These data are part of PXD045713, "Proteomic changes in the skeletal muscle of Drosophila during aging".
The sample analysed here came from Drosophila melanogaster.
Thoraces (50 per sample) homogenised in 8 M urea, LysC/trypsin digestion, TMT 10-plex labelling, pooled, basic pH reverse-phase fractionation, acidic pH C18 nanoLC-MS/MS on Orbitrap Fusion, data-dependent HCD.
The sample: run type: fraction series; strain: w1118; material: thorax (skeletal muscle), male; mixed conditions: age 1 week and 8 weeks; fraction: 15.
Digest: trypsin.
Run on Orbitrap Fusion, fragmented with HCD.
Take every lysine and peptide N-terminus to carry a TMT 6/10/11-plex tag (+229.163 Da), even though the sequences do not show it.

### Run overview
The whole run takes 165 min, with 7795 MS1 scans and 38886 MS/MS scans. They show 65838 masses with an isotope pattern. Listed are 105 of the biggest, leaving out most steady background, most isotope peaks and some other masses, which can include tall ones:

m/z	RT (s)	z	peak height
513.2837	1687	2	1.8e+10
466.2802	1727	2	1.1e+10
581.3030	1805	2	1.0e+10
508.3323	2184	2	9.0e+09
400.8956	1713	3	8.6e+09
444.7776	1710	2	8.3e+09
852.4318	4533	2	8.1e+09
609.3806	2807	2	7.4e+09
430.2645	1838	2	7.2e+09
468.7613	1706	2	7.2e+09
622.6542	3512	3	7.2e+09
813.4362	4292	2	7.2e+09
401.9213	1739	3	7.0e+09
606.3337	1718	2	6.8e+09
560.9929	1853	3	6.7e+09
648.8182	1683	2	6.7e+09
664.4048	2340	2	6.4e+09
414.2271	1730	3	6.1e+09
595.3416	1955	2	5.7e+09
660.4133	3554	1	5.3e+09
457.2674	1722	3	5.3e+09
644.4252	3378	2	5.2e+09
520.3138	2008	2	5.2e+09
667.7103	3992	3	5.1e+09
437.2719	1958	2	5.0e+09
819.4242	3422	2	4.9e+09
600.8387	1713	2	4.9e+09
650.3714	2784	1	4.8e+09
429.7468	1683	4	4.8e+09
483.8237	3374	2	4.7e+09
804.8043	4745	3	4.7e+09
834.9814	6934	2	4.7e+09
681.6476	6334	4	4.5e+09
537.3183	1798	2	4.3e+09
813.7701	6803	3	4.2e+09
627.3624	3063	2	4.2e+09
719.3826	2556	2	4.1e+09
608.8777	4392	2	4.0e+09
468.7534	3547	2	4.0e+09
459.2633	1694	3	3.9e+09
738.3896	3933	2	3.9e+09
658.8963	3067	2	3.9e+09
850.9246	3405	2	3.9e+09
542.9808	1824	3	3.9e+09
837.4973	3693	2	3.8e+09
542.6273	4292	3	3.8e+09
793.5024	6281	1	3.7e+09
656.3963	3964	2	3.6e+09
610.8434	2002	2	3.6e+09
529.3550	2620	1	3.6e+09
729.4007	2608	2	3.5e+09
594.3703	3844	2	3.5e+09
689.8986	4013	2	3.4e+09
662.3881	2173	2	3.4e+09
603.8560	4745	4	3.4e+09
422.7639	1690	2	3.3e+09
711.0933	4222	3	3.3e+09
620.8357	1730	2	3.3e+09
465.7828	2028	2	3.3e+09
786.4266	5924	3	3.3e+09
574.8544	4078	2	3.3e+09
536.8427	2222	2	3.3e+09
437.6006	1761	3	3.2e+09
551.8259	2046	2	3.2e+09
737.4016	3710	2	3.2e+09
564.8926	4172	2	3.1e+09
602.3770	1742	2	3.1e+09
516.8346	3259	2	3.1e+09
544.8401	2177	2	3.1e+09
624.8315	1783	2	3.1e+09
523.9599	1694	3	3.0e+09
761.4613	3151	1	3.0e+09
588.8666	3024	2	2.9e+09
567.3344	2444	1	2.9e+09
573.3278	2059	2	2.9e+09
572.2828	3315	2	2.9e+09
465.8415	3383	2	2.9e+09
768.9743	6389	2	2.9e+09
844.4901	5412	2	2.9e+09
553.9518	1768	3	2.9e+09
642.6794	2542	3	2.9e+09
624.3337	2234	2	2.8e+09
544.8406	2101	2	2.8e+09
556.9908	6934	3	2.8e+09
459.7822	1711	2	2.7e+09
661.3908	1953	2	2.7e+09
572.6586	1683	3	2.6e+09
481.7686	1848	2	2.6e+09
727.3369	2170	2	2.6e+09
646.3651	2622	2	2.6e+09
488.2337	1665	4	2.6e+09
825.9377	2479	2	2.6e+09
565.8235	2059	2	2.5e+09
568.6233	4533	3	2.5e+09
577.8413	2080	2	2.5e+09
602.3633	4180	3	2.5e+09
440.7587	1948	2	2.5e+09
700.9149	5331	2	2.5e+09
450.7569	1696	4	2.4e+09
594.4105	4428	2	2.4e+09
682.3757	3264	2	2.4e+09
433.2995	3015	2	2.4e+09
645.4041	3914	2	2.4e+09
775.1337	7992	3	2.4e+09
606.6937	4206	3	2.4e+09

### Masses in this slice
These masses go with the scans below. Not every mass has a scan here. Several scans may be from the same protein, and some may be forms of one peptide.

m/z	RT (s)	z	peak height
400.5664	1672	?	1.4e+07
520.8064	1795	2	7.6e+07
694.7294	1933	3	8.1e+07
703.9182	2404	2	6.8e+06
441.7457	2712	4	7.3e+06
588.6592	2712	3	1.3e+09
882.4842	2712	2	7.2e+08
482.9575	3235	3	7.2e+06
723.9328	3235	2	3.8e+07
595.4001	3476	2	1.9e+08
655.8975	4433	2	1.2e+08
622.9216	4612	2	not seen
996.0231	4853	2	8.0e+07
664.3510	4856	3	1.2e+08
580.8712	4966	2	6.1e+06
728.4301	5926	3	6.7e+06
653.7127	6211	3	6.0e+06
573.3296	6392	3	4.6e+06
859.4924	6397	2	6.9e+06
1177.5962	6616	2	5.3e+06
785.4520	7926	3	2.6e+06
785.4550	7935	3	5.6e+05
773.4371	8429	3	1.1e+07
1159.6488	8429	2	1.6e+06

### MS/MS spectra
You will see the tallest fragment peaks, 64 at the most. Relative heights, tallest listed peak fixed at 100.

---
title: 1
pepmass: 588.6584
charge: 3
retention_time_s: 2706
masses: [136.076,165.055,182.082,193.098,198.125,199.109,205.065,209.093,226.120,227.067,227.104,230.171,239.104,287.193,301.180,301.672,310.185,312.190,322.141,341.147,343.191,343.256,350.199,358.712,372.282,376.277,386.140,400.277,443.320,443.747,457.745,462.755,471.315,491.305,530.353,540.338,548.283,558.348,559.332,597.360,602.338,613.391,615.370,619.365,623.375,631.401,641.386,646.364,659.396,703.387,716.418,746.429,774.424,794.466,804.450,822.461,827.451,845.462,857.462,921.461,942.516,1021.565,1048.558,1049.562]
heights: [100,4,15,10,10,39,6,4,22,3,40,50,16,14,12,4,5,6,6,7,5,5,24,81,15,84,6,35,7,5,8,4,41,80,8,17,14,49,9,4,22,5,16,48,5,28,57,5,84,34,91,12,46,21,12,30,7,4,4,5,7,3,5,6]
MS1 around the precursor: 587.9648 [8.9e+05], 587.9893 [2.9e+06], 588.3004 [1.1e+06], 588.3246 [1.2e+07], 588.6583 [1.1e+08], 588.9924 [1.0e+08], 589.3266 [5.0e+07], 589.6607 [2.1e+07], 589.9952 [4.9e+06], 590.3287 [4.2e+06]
Best hit: GLASTYPEPQDK, confident, 99%
Source protein: Malic enzyme (Men-b, E1JIZ4)
Interpreted peaks: 136.08 = imm Y, 198.13 = internal PQ-28, 199.11 = internal PE-28, 209.09 = internal PE-18, 226.12 = internal PQ, 227.10 = internal PE, 230.17 = tag ion, 287.19 = b1, 301.18 = y3-18^2, 301.67 = y3-17^2, 310.19 = y3^2, 341.15 = internal PQD, 350.20 = y4-17^2, 358.71 = y4^2, 372.28 = a2, 376.28 = y1, 400.28 = b2, 443.32 = a3, 462.76 = y6-18^2, 471.32 = b3, 491.31 = y2, 530.35 = a4, 540.34 = b4-18, 558.35 = b4, 602.34 = y3-17, 619.37 = y3, 631.40 = a5, 641.39 = b5-18, 659.40 = b5, 716.42 = y4, 794.47 = a6, 804.45 = b6-18, 822.46 = b6, 827.45 = y5-18, 845.46 = y5, 942.52 = y6, 1048.56 = b8, 1049.56 = b8 isotope

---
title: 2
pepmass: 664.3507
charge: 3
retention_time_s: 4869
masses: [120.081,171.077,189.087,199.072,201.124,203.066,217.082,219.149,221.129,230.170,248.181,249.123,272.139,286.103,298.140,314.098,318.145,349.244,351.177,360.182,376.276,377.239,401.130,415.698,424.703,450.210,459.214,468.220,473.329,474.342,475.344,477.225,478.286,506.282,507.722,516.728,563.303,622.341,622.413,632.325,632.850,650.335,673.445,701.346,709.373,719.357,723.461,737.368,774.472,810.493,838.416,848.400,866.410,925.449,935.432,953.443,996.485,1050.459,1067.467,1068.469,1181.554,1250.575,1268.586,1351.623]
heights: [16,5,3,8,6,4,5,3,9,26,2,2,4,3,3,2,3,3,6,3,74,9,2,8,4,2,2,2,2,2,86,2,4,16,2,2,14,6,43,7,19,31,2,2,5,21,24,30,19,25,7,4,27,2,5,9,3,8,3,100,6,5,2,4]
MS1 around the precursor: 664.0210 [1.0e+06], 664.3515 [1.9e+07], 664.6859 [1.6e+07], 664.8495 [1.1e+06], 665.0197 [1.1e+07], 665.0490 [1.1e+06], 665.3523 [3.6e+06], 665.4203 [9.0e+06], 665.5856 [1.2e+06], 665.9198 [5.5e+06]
Best hit: FEGSSESDLSTFVK, confident, 99%
Source protein: Protein disulfide-isomerase (Q9TWZ1)
Interpreted peaks: 120.08 = imm F, 171.08 = internal ST-18, 189.09 = internal ST, 199.07 = internal SE-18, 201.12 = internal LS, 203.07 = internal SD, 217.08 = internal SE, 221.13 = internal TF-28, 230.17 = tag ion, 249.12 = internal TF, 349.24 = a1, 376.28 = y1, 377.24 = b1, 475.34 = y2, 478.29 = a2, 506.28 = b2, 563.30 = b3, 622.34 = a4, 622.41 = y3, 632.33 = b4-18, 650.34 = b4, 709.37 = a5, 719.36 = b5-18, 723.46 = y4, 737.37 = b5, 810.49 = y5, 838.42 = a6, 848.40 = b6-18, 866.41 = b6, 925.45 = a7, 935.43 = b7-18, 953.44 = b7, 1050.46 = b8-18, 1068.47 = b8, 1181.55 = b9, 1250.58 = b10-18, 1268.59 = b10, 1351.62 = b11-18

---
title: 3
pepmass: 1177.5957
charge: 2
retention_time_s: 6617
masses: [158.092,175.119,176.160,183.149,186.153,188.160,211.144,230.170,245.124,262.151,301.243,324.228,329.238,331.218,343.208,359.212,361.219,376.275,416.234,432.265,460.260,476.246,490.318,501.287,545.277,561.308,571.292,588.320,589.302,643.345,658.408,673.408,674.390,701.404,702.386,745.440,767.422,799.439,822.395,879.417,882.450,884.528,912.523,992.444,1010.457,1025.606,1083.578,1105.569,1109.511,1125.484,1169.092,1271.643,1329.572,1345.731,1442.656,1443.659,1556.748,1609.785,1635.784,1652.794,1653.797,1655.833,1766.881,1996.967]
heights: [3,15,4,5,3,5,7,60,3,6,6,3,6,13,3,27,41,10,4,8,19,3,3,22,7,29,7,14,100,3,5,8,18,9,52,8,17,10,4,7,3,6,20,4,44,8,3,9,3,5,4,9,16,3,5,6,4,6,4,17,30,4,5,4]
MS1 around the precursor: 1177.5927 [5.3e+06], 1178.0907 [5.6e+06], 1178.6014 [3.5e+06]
Best hit: ETELPLIGFDMGGTSTDVSR, confident, 99%
Source protein: RE08455p (CG4752, Q8MS45)
Interpreted peaks: 158.09 = y1-17, 175.12 = y1, 183.15 = internal LP-28, 211.14 = internal LP, 230.17 = tag ion, 245.12 = y2-17, 262.15 = y2, 324.23 = internal LPL, 331.22 = a1, 343.21 = y3-18, 359.21 = b1, 361.22 = y3, 432.27 = a2, 460.26 = b2, 476.25 = y4, 561.31 = a3, 571.29 = b3-18, 589.30 = b3, 643.35 = internal PLIGFD, 674.39 = a4, 702.39 = b4, 799.44 = b5, 822.40 = y8, 879.42 = y9, 884.53 = a6, 912.52 = b6, 992.44 = y10-18, 1010.46 = y10, 1025.61 = b7, 1125.48 = y11, 1329.57 = y13, 1442.66 = y14, 1443.66 = y14 isotope, 1652.79 = y16, 1653.80 = y16 isotope

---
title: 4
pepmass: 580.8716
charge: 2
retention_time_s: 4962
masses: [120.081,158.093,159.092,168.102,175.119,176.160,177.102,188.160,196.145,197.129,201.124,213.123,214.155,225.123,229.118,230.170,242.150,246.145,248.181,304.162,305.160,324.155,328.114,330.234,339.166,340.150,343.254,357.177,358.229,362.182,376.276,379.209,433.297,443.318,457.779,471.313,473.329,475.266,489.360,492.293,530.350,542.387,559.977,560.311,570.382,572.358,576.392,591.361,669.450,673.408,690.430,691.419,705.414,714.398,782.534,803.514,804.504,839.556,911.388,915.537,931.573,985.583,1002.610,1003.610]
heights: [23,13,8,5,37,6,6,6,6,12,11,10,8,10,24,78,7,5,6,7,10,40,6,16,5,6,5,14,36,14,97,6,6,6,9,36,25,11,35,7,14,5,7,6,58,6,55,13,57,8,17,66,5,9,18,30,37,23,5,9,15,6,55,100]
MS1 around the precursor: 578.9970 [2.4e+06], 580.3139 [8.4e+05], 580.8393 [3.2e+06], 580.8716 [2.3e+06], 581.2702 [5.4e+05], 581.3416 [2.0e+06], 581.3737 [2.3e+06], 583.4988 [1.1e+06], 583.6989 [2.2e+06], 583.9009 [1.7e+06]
Best hit: QLVVLGFR, confident, 99%
Source protein: Vacuolar protein sorting-associated protein 41 homolog (lt, Q7PL76)
Interpreted peaks: 120.08 = imm F, 158.09 = y1-17, 175.12 = y1, 230.17 = tag ion, 305.16 = y2-17, 330.23 = a1, 358.23 = b1, 362.18 = y3-17, 379.21 = y3, 443.32 = a2, 471.31 = b2, 475.27 = y4-17, 492.29 = y4, 542.39 = a3, 570.38 = b3, 572.36 = prec-17^2, 591.36 = y5, 669.45 = b4, 673.41 = y6-17, 690.43 = y6, 782.53 = b5, 803.51 = y7, 839.56 = b6

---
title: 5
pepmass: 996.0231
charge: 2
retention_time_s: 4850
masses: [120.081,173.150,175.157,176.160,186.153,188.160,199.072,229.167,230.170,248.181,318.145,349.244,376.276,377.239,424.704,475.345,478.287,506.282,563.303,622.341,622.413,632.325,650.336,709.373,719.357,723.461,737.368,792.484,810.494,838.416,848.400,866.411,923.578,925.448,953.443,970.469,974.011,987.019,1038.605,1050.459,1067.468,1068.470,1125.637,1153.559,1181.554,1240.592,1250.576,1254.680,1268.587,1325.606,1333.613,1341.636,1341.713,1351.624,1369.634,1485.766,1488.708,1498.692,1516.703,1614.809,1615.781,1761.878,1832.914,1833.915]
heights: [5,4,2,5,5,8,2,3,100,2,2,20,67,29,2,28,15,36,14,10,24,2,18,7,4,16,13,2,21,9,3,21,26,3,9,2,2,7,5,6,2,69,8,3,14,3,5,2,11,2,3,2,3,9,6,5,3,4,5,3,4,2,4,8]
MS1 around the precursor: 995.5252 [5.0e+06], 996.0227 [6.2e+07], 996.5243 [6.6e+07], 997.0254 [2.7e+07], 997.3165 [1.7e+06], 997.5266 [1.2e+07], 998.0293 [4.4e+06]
The same neutral mass as scan 2, in a different charge state and at about the same time. Shared peaks include scan 2's b8, b9, b10, y1, y2, y3, y4 and y5.
Best hit: FEGSSESDLSTFVK, confident, 99%
Source protein: Protein disulfide-isomerase (Q9TWZ1)
Interpreted peaks: 120.08 = imm F, 230.17 = tag ion, 349.24 = a1, 376.28 = y1, 377.24 = b1, 475.35 = y2, 478.29 = a2, 506.28 = b2, 563.30 = b3, 622.34 = a4, 622.41 = y3, 632.33 = b4-18, 650.34 = b4, 709.37 = a5, 719.36 = b5-18, 723.46 = y4, 737.37 = b5, 792.48 = y5-18, 810.49 = y5, 838.42 = a6, 848.40 = b6-18, 866.41 = b6, 923.58 = y6, 925.45 = a7, 953.44 = b7, 987.02 = prec-18^2, 1038.61 = y7, 1050.46 = b8-18, 1068.47 = b8, 1125.64 = y8, 1153.56 = a9, 1181.55 = b9, 1240.59 = a10, 1250.58 = b10-18, 1254.68 = y9, 1268.59 = b10, 1341.64 = a11, 1341.71 = y10, 1351.62 = b11-18, 1369.63 = b11, 1485.77 = y12, 1488.71 = a12, 1498.69 = b12-18, 1516.70 = b12, 1614.81 = y13, 1615.78 = b13

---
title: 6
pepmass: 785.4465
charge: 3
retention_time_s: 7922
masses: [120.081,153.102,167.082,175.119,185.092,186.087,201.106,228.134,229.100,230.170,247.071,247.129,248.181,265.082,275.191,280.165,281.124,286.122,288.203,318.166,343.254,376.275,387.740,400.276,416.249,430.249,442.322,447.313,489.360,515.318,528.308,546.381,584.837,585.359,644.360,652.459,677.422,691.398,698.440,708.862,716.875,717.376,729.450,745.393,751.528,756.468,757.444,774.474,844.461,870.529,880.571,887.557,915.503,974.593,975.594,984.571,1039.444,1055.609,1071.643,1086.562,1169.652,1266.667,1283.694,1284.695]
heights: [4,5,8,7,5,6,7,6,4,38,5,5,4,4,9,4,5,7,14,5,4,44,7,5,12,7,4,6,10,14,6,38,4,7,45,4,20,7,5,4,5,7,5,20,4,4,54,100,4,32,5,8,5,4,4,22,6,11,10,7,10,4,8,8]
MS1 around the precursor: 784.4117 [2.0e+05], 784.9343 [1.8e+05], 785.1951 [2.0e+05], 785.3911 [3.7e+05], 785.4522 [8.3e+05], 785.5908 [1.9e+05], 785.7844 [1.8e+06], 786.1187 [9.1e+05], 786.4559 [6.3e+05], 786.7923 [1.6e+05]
Best hit: WVELLNANNPSLPMGIK, confident, 99%
Source protein: Rho-type guanine nucleotide exchange factor, isoform F (RtGEF, A8DZ19)
Interpreted peaks: 167.08 = internal PS-18, 185.09 = internal PS, 186.09 = internal NA, 201.11 = internal PM-28, 228.13 = internal LN, 229.10 = internal PM, 230.17 = tag ion, 286.12 = internal PMG, 376.28 = y1, 387.74 = y5^2, 416.25 = b1, 489.36 = y2, 515.32 = b2, 546.38 = y3, 584.84 = y9-17^2, 644.36 = b3, 677.42 = y4, 729.45 = a4, 757.44 = b4, 774.47 = y5, 870.53 = b5, 887.56 = y6, 974.59 = y7, 975.59 = y7 isotope, 984.57 = b6, 1055.61 = b7, 1071.64 = y8, 1169.65 = b8, 1266.67 = b9-17, 1283.69 = b9, 1284.70 = b9 isotope

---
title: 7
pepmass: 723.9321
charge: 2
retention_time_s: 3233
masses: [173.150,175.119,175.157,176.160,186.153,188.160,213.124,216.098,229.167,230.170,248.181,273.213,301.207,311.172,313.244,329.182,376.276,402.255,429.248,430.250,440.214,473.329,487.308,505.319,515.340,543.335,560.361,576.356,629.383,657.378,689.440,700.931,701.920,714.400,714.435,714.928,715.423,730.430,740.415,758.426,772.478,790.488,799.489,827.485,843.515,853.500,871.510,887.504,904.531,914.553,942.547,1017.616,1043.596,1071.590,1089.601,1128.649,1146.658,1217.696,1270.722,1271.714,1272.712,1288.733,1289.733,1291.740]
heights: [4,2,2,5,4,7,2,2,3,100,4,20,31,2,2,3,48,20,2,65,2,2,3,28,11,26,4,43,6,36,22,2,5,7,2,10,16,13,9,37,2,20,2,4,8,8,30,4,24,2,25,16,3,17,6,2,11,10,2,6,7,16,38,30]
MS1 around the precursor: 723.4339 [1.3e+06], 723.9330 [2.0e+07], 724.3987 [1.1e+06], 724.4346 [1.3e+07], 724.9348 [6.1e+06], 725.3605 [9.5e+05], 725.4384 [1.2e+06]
Best hit: AELNTLAEK, confident, 99%
Source protein: Tetratricopeptide repeat domain 7, isoform A (Ttc7, Q7KN74)
Interpreted peaks: 216.10 = internal NT, 230.17 = tag ion, 273.21 = a1, 301.21 = b1, 311.17 = internal LNT-18, 329.18 = internal LNT, 376.28 = y1, 402.26 = a2, 430.25 = b2, 487.31 = y2-18, 505.32 = y2, 515.34 = a3, 543.34 = b3, 576.36 = y3, 629.38 = a4, 657.38 = b4, 689.44 = y4, 714.93 = prec-18^2, 715.42 = prec-17^2, 730.43 = a5, 740.42 = b5-18, 758.43 = b5, 772.48 = y5-18, 790.49 = y5, 843.52 = a6, 853.50 = b6-18, 871.51 = b6, 887.50 = y6-17, 904.53 = y6, 914.55 = a7, 942.55 = b7, 1017.62 = y7, 1043.60 = a8, 1071.59 = b8, 1128.65 = y8-18, 1146.66 = y8

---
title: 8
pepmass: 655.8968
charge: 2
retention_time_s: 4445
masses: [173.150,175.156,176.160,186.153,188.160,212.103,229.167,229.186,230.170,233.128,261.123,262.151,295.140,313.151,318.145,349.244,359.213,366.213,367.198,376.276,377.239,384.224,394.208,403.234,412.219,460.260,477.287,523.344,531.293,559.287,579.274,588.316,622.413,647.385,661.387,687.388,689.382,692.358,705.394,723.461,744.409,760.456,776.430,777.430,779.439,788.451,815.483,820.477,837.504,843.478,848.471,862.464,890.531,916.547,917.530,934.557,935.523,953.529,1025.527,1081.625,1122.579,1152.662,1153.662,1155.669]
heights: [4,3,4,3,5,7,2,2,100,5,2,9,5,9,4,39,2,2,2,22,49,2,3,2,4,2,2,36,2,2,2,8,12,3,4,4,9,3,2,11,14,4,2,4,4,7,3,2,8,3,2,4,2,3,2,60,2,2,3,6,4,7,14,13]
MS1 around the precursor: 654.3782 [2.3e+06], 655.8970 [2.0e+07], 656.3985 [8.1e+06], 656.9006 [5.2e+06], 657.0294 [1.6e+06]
Best hit: FPNTVFK, confident, 99%
Source protein: Luciferin 4-monooxygenase (pdgy, Q9VXZ8)
Interpreted peaks: 212.10 = internal PN, 230.17 = tag ion, 295.14 = internal PNT-18, 313.15 = internal PNT, 349.24 = a1, 376.28 = y1, 377.24 = b1, 412.22 = internal PNTV, 523.34 = y2, 559.29 = internal PNTVF, 622.41 = y3, 647.39 = prec-17^2, 661.39 = a4, 689.38 = b4, 723.46 = y4, 760.46 = a5, 788.45 = b5, 820.48 = y5-17, 837.50 = y5, 916.55 = y6-18, 917.53 = y6-17, 934.56 = y6, 935.52 = b6

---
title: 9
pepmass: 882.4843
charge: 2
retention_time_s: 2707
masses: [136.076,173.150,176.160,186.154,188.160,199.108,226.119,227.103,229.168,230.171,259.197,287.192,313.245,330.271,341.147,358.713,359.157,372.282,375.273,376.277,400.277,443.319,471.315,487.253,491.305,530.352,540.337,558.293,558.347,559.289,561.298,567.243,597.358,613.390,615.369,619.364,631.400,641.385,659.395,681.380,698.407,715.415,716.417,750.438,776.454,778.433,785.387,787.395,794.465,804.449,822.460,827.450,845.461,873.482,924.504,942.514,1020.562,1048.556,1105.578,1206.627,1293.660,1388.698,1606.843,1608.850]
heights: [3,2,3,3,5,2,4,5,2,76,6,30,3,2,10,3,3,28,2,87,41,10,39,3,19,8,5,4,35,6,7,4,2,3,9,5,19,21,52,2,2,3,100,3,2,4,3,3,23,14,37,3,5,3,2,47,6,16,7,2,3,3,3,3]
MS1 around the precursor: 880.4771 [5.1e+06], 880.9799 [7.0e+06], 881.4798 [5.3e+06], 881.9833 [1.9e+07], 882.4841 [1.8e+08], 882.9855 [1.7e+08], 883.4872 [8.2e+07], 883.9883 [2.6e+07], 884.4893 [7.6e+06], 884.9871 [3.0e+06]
Same neutral mass as scan 1, in a different charge state and at about the same time. Recurring here: that scan's b6, b8, y1, y2, y3, y4, y5 and y6.
Best hit: GLASTYPEPQDK, confident, 99%
Source protein: Malic enzyme (Men-b, E1JIZ4)
Interpreted peaks: 136.08 = imm Y, 199.11 = internal PE-28, 226.12 = internal PQ, 227.10 = internal PE, 230.17 = tag ion, 259.20 = a1, 287.19 = b1, 341.15 = internal PQD, 372.28 = a2, 376.28 = y1, 400.28 = b2, 443.32 = a3, 471.32 = b3, 491.31 = y2, 530.35 = a4, 540.34 = b4-18, 558.35 = b4, 567.24 = internal PEPQD, 619.36 = y3, 631.40 = a5, 641.39 = b5-18, 659.40 = b5, 698.41 = y4-18, 716.42 = y4, 794.47 = a6, 804.45 = b6-18, 822.46 = b6, 827.45 = y5-18, 845.46 = y5, 873.48 = prec-18^2, 924.50 = y6-18, 942.51 = y6, 1020.56 = a8, 1048.56 = b8, 1105.58 = y7, 1206.63 = y8, 1293.66 = y9, 1388.70 = b11

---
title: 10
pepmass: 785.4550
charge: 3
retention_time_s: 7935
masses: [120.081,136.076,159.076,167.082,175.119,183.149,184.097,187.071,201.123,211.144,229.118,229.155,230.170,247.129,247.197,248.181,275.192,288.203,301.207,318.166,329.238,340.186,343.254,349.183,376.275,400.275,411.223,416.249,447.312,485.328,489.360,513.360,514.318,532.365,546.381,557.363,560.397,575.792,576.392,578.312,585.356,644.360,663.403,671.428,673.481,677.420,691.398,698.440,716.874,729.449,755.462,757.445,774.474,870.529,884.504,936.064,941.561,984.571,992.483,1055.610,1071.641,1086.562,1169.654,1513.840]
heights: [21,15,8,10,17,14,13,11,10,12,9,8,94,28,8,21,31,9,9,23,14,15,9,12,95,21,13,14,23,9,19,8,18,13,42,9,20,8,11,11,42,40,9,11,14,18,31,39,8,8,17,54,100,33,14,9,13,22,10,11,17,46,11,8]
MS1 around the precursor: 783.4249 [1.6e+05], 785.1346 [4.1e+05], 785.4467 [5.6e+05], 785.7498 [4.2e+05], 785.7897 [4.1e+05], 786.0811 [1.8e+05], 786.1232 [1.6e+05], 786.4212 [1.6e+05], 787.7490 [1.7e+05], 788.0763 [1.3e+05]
Same precursor as scan 6 and at about the same time. The peaks in common include scan 6's b7, b8, y1, y2, y3, y4, y5 and y8.
Best hit: WVELLNANNPSLPMGIK, fairly confident, 90%
Source protein: Rho-type guanine nucleotide exchange factor, isoform F (RtGEF, A8DZ19)
Interpreted peaks: 230.17 = tag ion, 376.28 = y1, 416.25 = b1, 489.36 = y2, 546.38 = y3, 644.36 = b3, 677.42 = y4, 729.45 = a4, 757.45 = b4, 774.47 = y5, 870.53 = b5, 984.57 = b6, 1055.61 = b7, 1071.64 = y8, 1169.65 = b8

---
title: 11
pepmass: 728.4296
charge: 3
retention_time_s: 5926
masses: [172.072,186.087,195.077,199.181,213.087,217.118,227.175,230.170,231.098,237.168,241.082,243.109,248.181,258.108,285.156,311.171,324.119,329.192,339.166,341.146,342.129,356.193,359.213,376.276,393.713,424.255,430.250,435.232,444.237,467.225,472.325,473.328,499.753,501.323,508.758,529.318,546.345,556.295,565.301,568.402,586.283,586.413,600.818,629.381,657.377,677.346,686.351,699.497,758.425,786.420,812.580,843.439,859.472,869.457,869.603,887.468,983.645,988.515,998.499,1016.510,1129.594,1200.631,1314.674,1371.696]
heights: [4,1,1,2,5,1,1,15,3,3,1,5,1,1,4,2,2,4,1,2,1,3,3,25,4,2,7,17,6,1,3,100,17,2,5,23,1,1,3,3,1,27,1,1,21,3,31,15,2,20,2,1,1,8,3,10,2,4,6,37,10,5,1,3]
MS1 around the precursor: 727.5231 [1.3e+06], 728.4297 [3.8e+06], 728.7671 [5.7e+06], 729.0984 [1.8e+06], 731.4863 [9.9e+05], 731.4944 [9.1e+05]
Best hit: EAVQETELANGLILPK, confident, 99%
Source protein: Cytochrome P450 4p1 (Cyp4p1, Q9V558)
Interpreted peaks: 172.07 = internal NG, 186.09 = internal AN, 199.18 = internal LI-28, 213.09 = internal ET-18, 227.18 = internal LI, 230.17 = tag ion, 231.10 = internal ET, 237.17 = y2^2, 243.11 = internal ANG, 258.11 = internal QE, 285.16 = internal NGL, 356.19 = internal LANG, 359.21 = b1, 376.28 = y1, 430.25 = b2, 473.33 = y2, 501.32 = a3, 529.32 = b3, 568.40 = y3-18, 586.41 = y3, 629.38 = a4, 657.38 = b4, 699.50 = y4, 758.43 = a5, 786.42 = b5, 812.58 = y5, 859.47 = a6, 869.46 = b6-18, 869.60 = y6, 887.47 = b6, 983.65 = y7, 988.52 = a7, 998.50 = b7-18, 1016.51 = b7, 1129.59 = b8, 1200.63 = b9, 1314.67 = b10, 1371.70 = b11

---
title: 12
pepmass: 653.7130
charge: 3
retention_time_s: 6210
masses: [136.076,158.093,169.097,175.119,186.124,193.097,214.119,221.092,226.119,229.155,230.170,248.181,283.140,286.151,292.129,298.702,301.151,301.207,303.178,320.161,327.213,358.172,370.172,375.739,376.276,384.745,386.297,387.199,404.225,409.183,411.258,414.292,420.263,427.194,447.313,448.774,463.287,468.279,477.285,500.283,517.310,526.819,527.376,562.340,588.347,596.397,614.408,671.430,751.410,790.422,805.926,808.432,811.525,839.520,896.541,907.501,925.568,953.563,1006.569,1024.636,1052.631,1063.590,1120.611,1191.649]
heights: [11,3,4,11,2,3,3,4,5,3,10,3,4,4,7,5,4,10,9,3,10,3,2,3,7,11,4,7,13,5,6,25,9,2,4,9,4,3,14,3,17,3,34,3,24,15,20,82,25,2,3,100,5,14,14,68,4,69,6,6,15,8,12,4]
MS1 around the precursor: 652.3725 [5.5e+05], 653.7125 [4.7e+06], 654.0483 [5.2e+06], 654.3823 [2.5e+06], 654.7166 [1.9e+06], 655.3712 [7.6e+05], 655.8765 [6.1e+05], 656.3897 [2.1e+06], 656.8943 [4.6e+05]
Best hit: AILSGPAGGVVGYALTGAR, confident, 99%
Source protein: RE08455p (CG4752, Q8MS45)
Interpreted peaks: 136.08 = imm Y, 158.09 = y1-17, 169.10 = internal PA, 175.12 = y1, 193.10 = internal GY-28, 214.12 = internal GGV, 221.09 = internal GY, 226.12 = internal GPA, 230.17 = tag ion, 283.14 = internal GPAG, 286.15 = y3-17, 292.13 = internal GYA, 301.21 = b1, 303.18 = y3, 320.16 = internal VGY, 386.30 = a2, 387.20 = y4-17, 404.23 = y4, 414.29 = b2, 500.28 = y5-17, 517.31 = y5, 527.38 = b3, 588.35 = y6, 596.40 = b4-18, 614.41 = b4, 671.43 = b5, 751.41 = y7, 790.42 = y8-18, 808.43 = y8, 811.53 = a7, 839.52 = b7, 896.54 = b8, 907.50 = y9, 925.57 = a9, 953.56 = b9, 1006.57 = y10, 1024.64 = a10, 1052.63 = b10, 1063.59 = y11, 1120.61 = y12, 1191.65 = y13

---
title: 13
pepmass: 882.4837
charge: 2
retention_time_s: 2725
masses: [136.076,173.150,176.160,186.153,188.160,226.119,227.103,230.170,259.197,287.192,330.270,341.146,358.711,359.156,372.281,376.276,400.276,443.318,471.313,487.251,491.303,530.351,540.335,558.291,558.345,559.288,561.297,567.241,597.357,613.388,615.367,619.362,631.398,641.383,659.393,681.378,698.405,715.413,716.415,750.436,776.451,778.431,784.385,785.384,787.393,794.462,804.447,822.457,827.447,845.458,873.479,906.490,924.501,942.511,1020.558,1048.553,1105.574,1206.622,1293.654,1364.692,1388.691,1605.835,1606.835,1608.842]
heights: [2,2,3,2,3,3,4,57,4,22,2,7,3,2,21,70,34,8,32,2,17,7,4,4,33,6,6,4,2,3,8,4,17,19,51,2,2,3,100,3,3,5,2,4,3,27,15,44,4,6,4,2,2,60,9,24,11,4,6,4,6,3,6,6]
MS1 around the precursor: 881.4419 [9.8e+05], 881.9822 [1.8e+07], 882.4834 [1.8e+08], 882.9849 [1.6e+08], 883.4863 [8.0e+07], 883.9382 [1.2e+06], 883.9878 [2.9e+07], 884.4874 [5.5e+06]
The same neutral mass as scan 1, in a different charge state and at about the same time. Recurring here: scan 1's b6, b8, y1, y2, y3, y4, y5 and y6.
Best hit: GLASTYPEPQDK, confident, 99%
Source protein: Malic enzyme (Men-b, E1JIZ4)
Interpreted peaks: 136.08 = imm Y, 226.12 = internal PQ, 227.10 = internal PE, 230.17 = tag ion, 259.20 = a1, 287.19 = b1, 341.15 = internal PQD, 372.28 = a2, 376.28 = y1, 400.28 = b2, 443.32 = a3, 471.31 = b3, 491.30 = y2, 530.35 = a4, 540.34 = b4-18, 558.35 = b4, 567.24 = internal PEPQD, 619.36 = y3, 631.40 = a5, 641.38 = b5-18, 659.39 = b5, 698.41 = y4-18, 716.42 = y4, 794.46 = a6, 804.45 = b6-18, 822.46 = b6, 827.45 = y5-18, 845.46 = y5, 873.48 = prec-18^2, 924.50 = y6-18, 942.51 = y6, 1020.56 = a8, 1048.55 = b8, 1105.57 = y7, 1206.62 = y8, 1293.65 = y9, 1364.69 = y10, 1388.69 = b11

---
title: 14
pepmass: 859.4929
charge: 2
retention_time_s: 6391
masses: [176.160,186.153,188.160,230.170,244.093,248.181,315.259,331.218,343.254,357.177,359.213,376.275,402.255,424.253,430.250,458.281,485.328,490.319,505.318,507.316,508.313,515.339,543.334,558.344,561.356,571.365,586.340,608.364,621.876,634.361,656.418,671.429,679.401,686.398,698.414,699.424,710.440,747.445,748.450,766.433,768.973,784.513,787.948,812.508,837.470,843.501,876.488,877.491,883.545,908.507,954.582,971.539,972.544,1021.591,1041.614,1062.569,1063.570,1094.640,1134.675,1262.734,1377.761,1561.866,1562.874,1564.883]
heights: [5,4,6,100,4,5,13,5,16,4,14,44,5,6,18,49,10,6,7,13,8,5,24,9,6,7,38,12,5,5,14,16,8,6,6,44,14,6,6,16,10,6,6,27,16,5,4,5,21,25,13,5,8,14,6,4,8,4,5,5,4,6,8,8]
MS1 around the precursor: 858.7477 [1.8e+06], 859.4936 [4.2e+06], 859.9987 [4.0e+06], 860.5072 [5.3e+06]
Best hit: EALLWELEEK, confident, 99%
Source protein: Sterile20-like kinase, isoform B (Slik, Q9W179)
Interpreted peaks: 230.17 = tag ion, 331.22 = a1, 359.21 = b1, 376.28 = y1, 402.26 = a2, 430.25 = b2, 505.32 = y2, 515.34 = a3, 543.33 = b3, 634.36 = y3, 656.42 = b4, 747.45 = y4, 876.49 = y5, 971.54 = b6, 1062.57 = y6

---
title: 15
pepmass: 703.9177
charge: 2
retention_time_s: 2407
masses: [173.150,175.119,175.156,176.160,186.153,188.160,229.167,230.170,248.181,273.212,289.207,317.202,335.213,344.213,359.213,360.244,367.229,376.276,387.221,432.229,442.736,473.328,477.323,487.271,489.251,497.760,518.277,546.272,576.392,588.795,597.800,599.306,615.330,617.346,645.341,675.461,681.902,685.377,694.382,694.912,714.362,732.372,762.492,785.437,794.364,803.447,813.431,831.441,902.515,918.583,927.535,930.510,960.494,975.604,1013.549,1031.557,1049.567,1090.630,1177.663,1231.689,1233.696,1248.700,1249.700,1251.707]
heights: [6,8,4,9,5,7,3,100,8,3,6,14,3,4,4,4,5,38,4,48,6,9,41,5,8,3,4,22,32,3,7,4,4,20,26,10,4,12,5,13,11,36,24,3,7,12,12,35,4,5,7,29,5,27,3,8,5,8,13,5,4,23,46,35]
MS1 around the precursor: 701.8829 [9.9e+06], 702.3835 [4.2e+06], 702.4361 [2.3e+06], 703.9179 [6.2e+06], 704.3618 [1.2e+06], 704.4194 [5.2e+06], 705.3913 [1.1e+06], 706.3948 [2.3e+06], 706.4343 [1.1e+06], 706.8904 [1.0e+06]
Best hit: SDGGVSVVTK, confident, 99%
Source protein: Golgin-84 (Golgin84, Q8SZ63)
Interpreted peaks: 230.17 = tag ion, 289.21 = a1, 317.20 = b1, 376.28 = y1, 387.22 = internal SVVT, 432.23 = b2, 477.32 = y2, 489.25 = b3, 518.28 = a4, 546.27 = b4, 576.39 = y3, 617.35 = a5, 645.34 = b5, 675.46 = y4, 694.91 = prec-18^2, 714.36 = b6-18, 732.37 = b6, 762.49 = y5, 803.45 = a7, 813.43 = b7-18, 831.44 = b7, 902.52 = a8, 918.58 = y7, 930.51 = b8, 975.60 = y8, 1013.55 = b9-18, 1031.56 = b9, 1090.63 = y9

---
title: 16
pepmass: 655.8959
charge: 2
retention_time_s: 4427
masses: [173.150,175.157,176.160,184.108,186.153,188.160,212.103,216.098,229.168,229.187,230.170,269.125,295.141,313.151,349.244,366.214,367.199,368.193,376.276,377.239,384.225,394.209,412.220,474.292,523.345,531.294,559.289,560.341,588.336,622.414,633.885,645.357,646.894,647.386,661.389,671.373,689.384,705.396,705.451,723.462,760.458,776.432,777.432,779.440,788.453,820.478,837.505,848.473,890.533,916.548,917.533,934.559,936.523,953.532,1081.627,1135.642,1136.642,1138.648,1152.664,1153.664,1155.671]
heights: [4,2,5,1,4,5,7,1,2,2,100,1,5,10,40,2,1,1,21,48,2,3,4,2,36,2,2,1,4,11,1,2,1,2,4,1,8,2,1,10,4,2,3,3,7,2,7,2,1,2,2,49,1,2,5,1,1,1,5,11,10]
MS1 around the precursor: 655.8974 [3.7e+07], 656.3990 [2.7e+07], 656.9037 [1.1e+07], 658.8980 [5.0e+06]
The same precursor as scan 8 and at about the same time. The peaks in common include scan 8's b4, b5, y1, y2, y3, y4, y5 and y6.
Best hit: FPNTVFK, confident, 99%
Source protein: Luciferin 4-monooxygenase (pdgy, Q9VXZ8)
Interpreted peaks: 184.11 = internal PN-28, 212.10 = internal PN, 216.10 = internal NT, 230.17 = tag ion, 295.14 = internal PNT-18, 313.15 = internal PNT, 349.24 = a1, 376.28 = y1, 377.24 = b1, 412.22 = internal PNTV, 474.29 = b2, 523.35 = y2, 559.29 = internal PNTVF, 560.34 = a3, 588.34 = b3, 622.41 = y3, 646.89 = prec-18^2, 647.39 = prec-17^2, 661.39 = a4, 671.37 = b4-18, 689.38 = b4, 705.45 = y4-18, 723.46 = y4, 760.46 = a5, 788.45 = b5, 820.48 = y5-17, 837.51 = y5, 916.55 = y6-18, 917.53 = y6-17, 934.56 = y6

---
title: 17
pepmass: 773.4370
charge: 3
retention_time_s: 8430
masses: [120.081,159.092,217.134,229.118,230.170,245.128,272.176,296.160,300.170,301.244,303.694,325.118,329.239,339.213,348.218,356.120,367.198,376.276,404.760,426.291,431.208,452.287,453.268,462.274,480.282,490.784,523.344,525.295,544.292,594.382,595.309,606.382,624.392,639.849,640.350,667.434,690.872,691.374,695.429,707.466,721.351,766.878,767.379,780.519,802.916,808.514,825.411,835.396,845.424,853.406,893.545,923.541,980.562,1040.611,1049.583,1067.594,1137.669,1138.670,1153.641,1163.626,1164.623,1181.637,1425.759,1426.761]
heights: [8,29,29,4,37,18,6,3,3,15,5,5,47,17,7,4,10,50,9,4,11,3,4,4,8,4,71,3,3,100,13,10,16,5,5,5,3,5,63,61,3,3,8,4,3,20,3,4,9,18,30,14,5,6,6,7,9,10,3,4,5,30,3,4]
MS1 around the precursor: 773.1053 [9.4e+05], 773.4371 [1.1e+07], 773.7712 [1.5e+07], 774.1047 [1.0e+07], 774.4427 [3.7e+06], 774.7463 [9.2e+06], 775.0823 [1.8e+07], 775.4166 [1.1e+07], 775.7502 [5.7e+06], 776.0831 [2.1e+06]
Best hit: VPPTAIDGSNPFWLAFK, confident, 99%
Source protein: N-acyl-aliphatic-L-amino acid amidohydrolase (Dmel\CG6465, Q9I7K3)
Interpreted peaks: 120.08 = imm F, 159.09 = imm W, 217.13 = internal PF-28, 229.12 = internal ID, 230.17 = tag ion, 245.13 = internal PF, 272.18 = internal WL-28, 296.16 = internal PPT, 300.17 = internal WL, 301.24 = a1, 329.24 = b1, 367.20 = internal PPTA, 376.28 = y1, 426.29 = b2, 431.21 = internal PFW, 480.28 = internal PPTAI, 523.34 = b3, 544.29 = internal PFWL, 594.38 = y3, 595.31 = internal PPTAID, 606.38 = b4-18, 624.39 = b4, 667.43 = a5, 695.43 = b5, 707.47 = y4, 780.52 = a6, 808.51 = b6, 893.55 = y5, 923.54 = b7, 980.56 = b8, 1040.61 = y6, 1049.58 = b9-18, 1067.59 = b9, 1137.67 = y7, 1138.67 = y7 isotope, 1153.64 = a10, 1163.63 = b10-18, 1164.62 = b10-18 isotope, 1181.64 = b10, 1425.76 = b12, 1426.76 = b12 isotope

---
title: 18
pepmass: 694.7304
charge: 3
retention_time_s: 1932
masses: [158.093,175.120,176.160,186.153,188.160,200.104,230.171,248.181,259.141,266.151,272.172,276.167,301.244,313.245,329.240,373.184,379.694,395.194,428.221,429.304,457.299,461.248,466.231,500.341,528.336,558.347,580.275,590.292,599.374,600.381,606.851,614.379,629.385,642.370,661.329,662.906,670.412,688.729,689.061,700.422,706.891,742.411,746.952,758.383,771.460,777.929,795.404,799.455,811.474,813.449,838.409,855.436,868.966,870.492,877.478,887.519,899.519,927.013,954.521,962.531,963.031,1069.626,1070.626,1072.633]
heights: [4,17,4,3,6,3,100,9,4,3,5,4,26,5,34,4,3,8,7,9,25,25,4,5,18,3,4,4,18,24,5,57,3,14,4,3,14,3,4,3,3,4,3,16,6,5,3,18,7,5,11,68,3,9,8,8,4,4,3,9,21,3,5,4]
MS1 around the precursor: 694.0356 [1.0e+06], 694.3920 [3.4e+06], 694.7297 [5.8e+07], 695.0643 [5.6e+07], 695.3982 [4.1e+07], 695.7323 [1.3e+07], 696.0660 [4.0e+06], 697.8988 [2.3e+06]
Best hit: VQAAAEAKPPAEANTR, confident, 99%
Source protein: RE08455p (CG4752, Q8MS45)
Interpreted peaks: 158.09 = y1-17, 175.12 = y1, 200.10 = internal QA, 230.17 = tag ion, 259.14 = y2-17, 266.15 = internal PPA, 276.17 = y2, 301.24 = a1, 329.24 = b1, 373.18 = y3-17, 379.69 = y7^2, 395.19 = internal PPAE, 428.22 = y8^2, 429.30 = a2, 457.30 = b2, 461.25 = y4, 466.23 = internal PPAEA, 500.34 = a3, 528.34 = b3, 558.35 = internal EAK, 580.28 = internal PPAEAN, 590.29 = y5, 599.37 = b4, 606.85 = y9^2, 614.38 = b8^2, 629.39 = internal AEAK, 642.37 = y10^2, 661.33 = y6, 662.91 = b9^2, 670.41 = b5, 688.73 = prec-18^3, 689.06 = prec-17^3, 706.89 = y11^2, 742.41 = y12^2, 746.95 = b11^2, 758.38 = y7, 771.46 = a6, 777.93 = y13^2, 799.46 = b6, 811.47 = b12^2, 813.45 = y14^2, 838.41 = y8-17, 855.44 = y8, 868.97 = y15-17^2, 870.49 = b7, 877.48 = y15^2

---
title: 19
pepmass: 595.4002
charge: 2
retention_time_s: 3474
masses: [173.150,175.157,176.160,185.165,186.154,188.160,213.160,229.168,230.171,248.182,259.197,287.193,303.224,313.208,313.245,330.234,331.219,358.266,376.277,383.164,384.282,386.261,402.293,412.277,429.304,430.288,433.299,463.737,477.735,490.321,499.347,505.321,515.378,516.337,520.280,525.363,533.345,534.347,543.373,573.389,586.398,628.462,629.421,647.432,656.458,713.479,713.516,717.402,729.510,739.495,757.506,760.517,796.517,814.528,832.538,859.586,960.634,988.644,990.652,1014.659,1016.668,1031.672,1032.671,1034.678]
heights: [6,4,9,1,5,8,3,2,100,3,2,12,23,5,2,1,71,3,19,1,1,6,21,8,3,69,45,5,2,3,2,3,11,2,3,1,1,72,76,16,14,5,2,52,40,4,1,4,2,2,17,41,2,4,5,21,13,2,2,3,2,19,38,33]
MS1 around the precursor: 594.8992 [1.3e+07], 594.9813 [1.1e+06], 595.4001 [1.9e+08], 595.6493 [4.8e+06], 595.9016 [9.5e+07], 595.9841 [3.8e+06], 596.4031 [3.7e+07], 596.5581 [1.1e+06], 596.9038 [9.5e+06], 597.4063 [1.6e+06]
Best hit: TVLLTGK, confident, 99%
Source protein: Pyrroline-5-carboxylate reductase (P5cr, Q6NP47)
Interpreted peaks: 185.17 = internal VL-28, 213.16 = internal VL, 230.17 = tag ion, 303.22 = a1, 331.22 = b1, 358.27 = y1-18, 376.28 = y1, 402.29 = a2, 412.28 = b2-18, 430.29 = b2, 433.30 = y2, 515.38 = a3, 516.34 = y3-18, 525.36 = b3-18, 534.35 = y3, 543.37 = b3, 586.40 = prec-18^2, 628.46 = a4, 629.42 = y4-18, 647.43 = y4, 656.46 = b4, 729.51 = a5, 739.50 = b5-18, 757.51 = b5, 760.52 = y5, 796.52 = b6-18, 814.53 = b6, 859.59 = y6

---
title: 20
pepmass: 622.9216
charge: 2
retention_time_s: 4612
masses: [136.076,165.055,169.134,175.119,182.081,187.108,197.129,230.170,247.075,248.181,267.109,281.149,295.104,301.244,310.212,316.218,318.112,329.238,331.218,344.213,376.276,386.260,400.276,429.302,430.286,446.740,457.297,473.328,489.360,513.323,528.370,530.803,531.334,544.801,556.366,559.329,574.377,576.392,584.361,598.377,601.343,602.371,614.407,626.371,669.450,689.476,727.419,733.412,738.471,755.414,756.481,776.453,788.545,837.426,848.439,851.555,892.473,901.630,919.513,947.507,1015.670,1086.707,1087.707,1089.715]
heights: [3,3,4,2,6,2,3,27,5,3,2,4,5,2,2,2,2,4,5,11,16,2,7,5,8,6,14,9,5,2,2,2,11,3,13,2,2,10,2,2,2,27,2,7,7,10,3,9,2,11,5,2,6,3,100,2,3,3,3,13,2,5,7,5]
Best hit: NLVLSIK, confident, 99%
Source protein: Protein brunelleschi (brun, Q9VIL0)
Interpreted peaks: 230.17 = tag ion, 316.22 = a1, 344.21 = b1, 376.28 = y1, 386.26 = y5-17^2, 429.30 = a2, 457.30 = b2, 489.36 = y2, 528.37 = a3, 556.37 = b3, 576.39 = y3, 614.41 = prec-17^2, 669.45 = b4, 689.48 = y4, 738.47 = b5-18, 756.48 = b5, 788.55 = y5, 851.56 = b6-18, 901.63 = y6

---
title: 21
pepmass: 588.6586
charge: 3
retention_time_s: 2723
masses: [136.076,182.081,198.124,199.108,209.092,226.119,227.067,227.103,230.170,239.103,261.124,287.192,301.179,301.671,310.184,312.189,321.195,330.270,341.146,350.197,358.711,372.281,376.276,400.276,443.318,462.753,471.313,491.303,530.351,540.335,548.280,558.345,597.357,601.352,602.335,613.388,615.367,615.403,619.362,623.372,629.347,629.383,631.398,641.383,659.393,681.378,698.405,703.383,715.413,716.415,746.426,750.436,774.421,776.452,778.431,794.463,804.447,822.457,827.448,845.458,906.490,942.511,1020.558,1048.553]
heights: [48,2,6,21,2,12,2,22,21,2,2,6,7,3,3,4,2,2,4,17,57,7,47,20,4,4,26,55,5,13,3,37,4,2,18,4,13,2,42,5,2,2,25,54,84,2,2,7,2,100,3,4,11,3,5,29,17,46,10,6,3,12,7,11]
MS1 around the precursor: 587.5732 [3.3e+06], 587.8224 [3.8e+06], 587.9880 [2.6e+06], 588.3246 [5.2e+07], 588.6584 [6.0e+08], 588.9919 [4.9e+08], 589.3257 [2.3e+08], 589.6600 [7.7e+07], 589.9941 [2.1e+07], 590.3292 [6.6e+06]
Same neutral mass as scan 9, in a different charge state and at about the same time. Shared peaks include that scan's b6, b8, y1, y2, y3, y4, y5 and y6.
Best hit: GLASTYPEPQDK, confident, 99%
Source protein: Malic enzyme (Men-b, E1JIZ4)
Interpreted peaks: 136.08 = imm Y, 198.12 = internal PQ-28, 199.11 = internal PE-28, 209.09 = internal PE-18, 226.12 = internal PQ, 227.10 = internal PE, 230.17 = tag ion, 261.12 = internal YP, 287.19 = b1, 301.18 = y3-18^2, 301.67 = y3-17^2, 310.18 = y3^2, 341.15 = internal PQD, 350.20 = y4-17^2, 358.71 = y4^2, 372.28 = a2, 376.28 = y1, 400.28 = b2, 443.32 = a3, 462.75 = y6-18^2, 471.31 = b3, 491.30 = y2, 530.35 = a4, 540.34 = b4-18, 558.35 = b4, 601.35 = y3-18, 602.34 = y3-17, 619.36 = y3, 631.40 = a5, 641.38 = b5-18, 659.39 = b5, 698.41 = y4-18, 716.42 = y4, 794.46 = a6, 804.45 = b6-18, 822.46 = b6, 827.45 = y5-18, 845.46 = y5, 942.51 = y6, 1020.56 = a8, 1048.55 = b8

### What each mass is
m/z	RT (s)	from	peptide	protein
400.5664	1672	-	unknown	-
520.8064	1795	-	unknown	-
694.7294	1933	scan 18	VQAAAEAKPPAEANTR	RE08455p (Q8MS45)
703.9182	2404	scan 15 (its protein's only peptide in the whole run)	SDGGVSVVTK	Golgin84 (rests on one peptide)
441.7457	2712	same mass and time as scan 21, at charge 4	GLASTYPEPQDK	Men-b
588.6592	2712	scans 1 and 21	GLASTYPEPQDK	Men-b
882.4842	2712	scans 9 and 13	GLASTYPEPQDK	Men-b
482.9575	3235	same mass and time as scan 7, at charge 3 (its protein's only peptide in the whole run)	AELNTLAEK	Ttc7 (rests on one peptide)
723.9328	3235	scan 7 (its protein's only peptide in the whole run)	AELNTLAEK	Ttc7 (rests on one peptide)
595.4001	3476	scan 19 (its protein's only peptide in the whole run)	TVLLTGK	P5cr (rests on one peptide)
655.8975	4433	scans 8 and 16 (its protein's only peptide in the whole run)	FPNTVFK	pdgy (rests on one peptide)
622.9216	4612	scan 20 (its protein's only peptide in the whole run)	NLVLSIK	brun (rests on one peptide)
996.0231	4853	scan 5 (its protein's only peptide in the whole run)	FEGSSESDLSTFVK	Protein disulfide-isomerase (Q9TWZ1) (rests on one peptide)
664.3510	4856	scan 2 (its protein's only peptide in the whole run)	FEGSSESDLSTFVK	Protein disulfide-isomerase (Q9TWZ1) (rests on one peptide)
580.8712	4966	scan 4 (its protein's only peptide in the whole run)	QLVVLGFR	lt (rests on one peptide)
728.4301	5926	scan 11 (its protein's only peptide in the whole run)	EAVQETELANGLILPK	Cyp4p1 (rests on one peptide)
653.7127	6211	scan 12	AILSGPAGGVVGYALTGAR	RE08455p (Q8MS45)
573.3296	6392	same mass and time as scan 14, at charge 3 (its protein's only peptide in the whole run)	EALLWELEEK	Slik (rests on one peptide)
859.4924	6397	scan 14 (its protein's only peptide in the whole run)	EALLWELEEK	Slik (rests on one peptide)
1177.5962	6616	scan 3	ETELPLIGFDMGGTSTDVSR	RE08455p (Q8MS45)
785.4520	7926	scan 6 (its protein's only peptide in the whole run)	WVELLNANNPSLPMGIK	RtGEF (rests on one peptide)
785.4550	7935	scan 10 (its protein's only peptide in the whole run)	WVELLNANNPSLPMGIK	RtGEF (rests on one peptide)
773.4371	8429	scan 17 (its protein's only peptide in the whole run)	VPPTAIDGSNPFWLAFK	N-acyl-aliphatic-L-amino acid amidohydrolase (Q9I7K3) (rests on one peptide)
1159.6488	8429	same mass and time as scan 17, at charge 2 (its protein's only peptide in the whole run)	VPPTAIDGSNPFWLAFK	N-acyl-aliphatic-L-amino acid amidohydrolase (Q9I7K3) (rests on one peptide)

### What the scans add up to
- Scans 3, 12 and 18: 3 peptides of RE08455p (CG4752, Q8MS45). These scans cover residues 287-325 and 652-667 of its 1294 residues.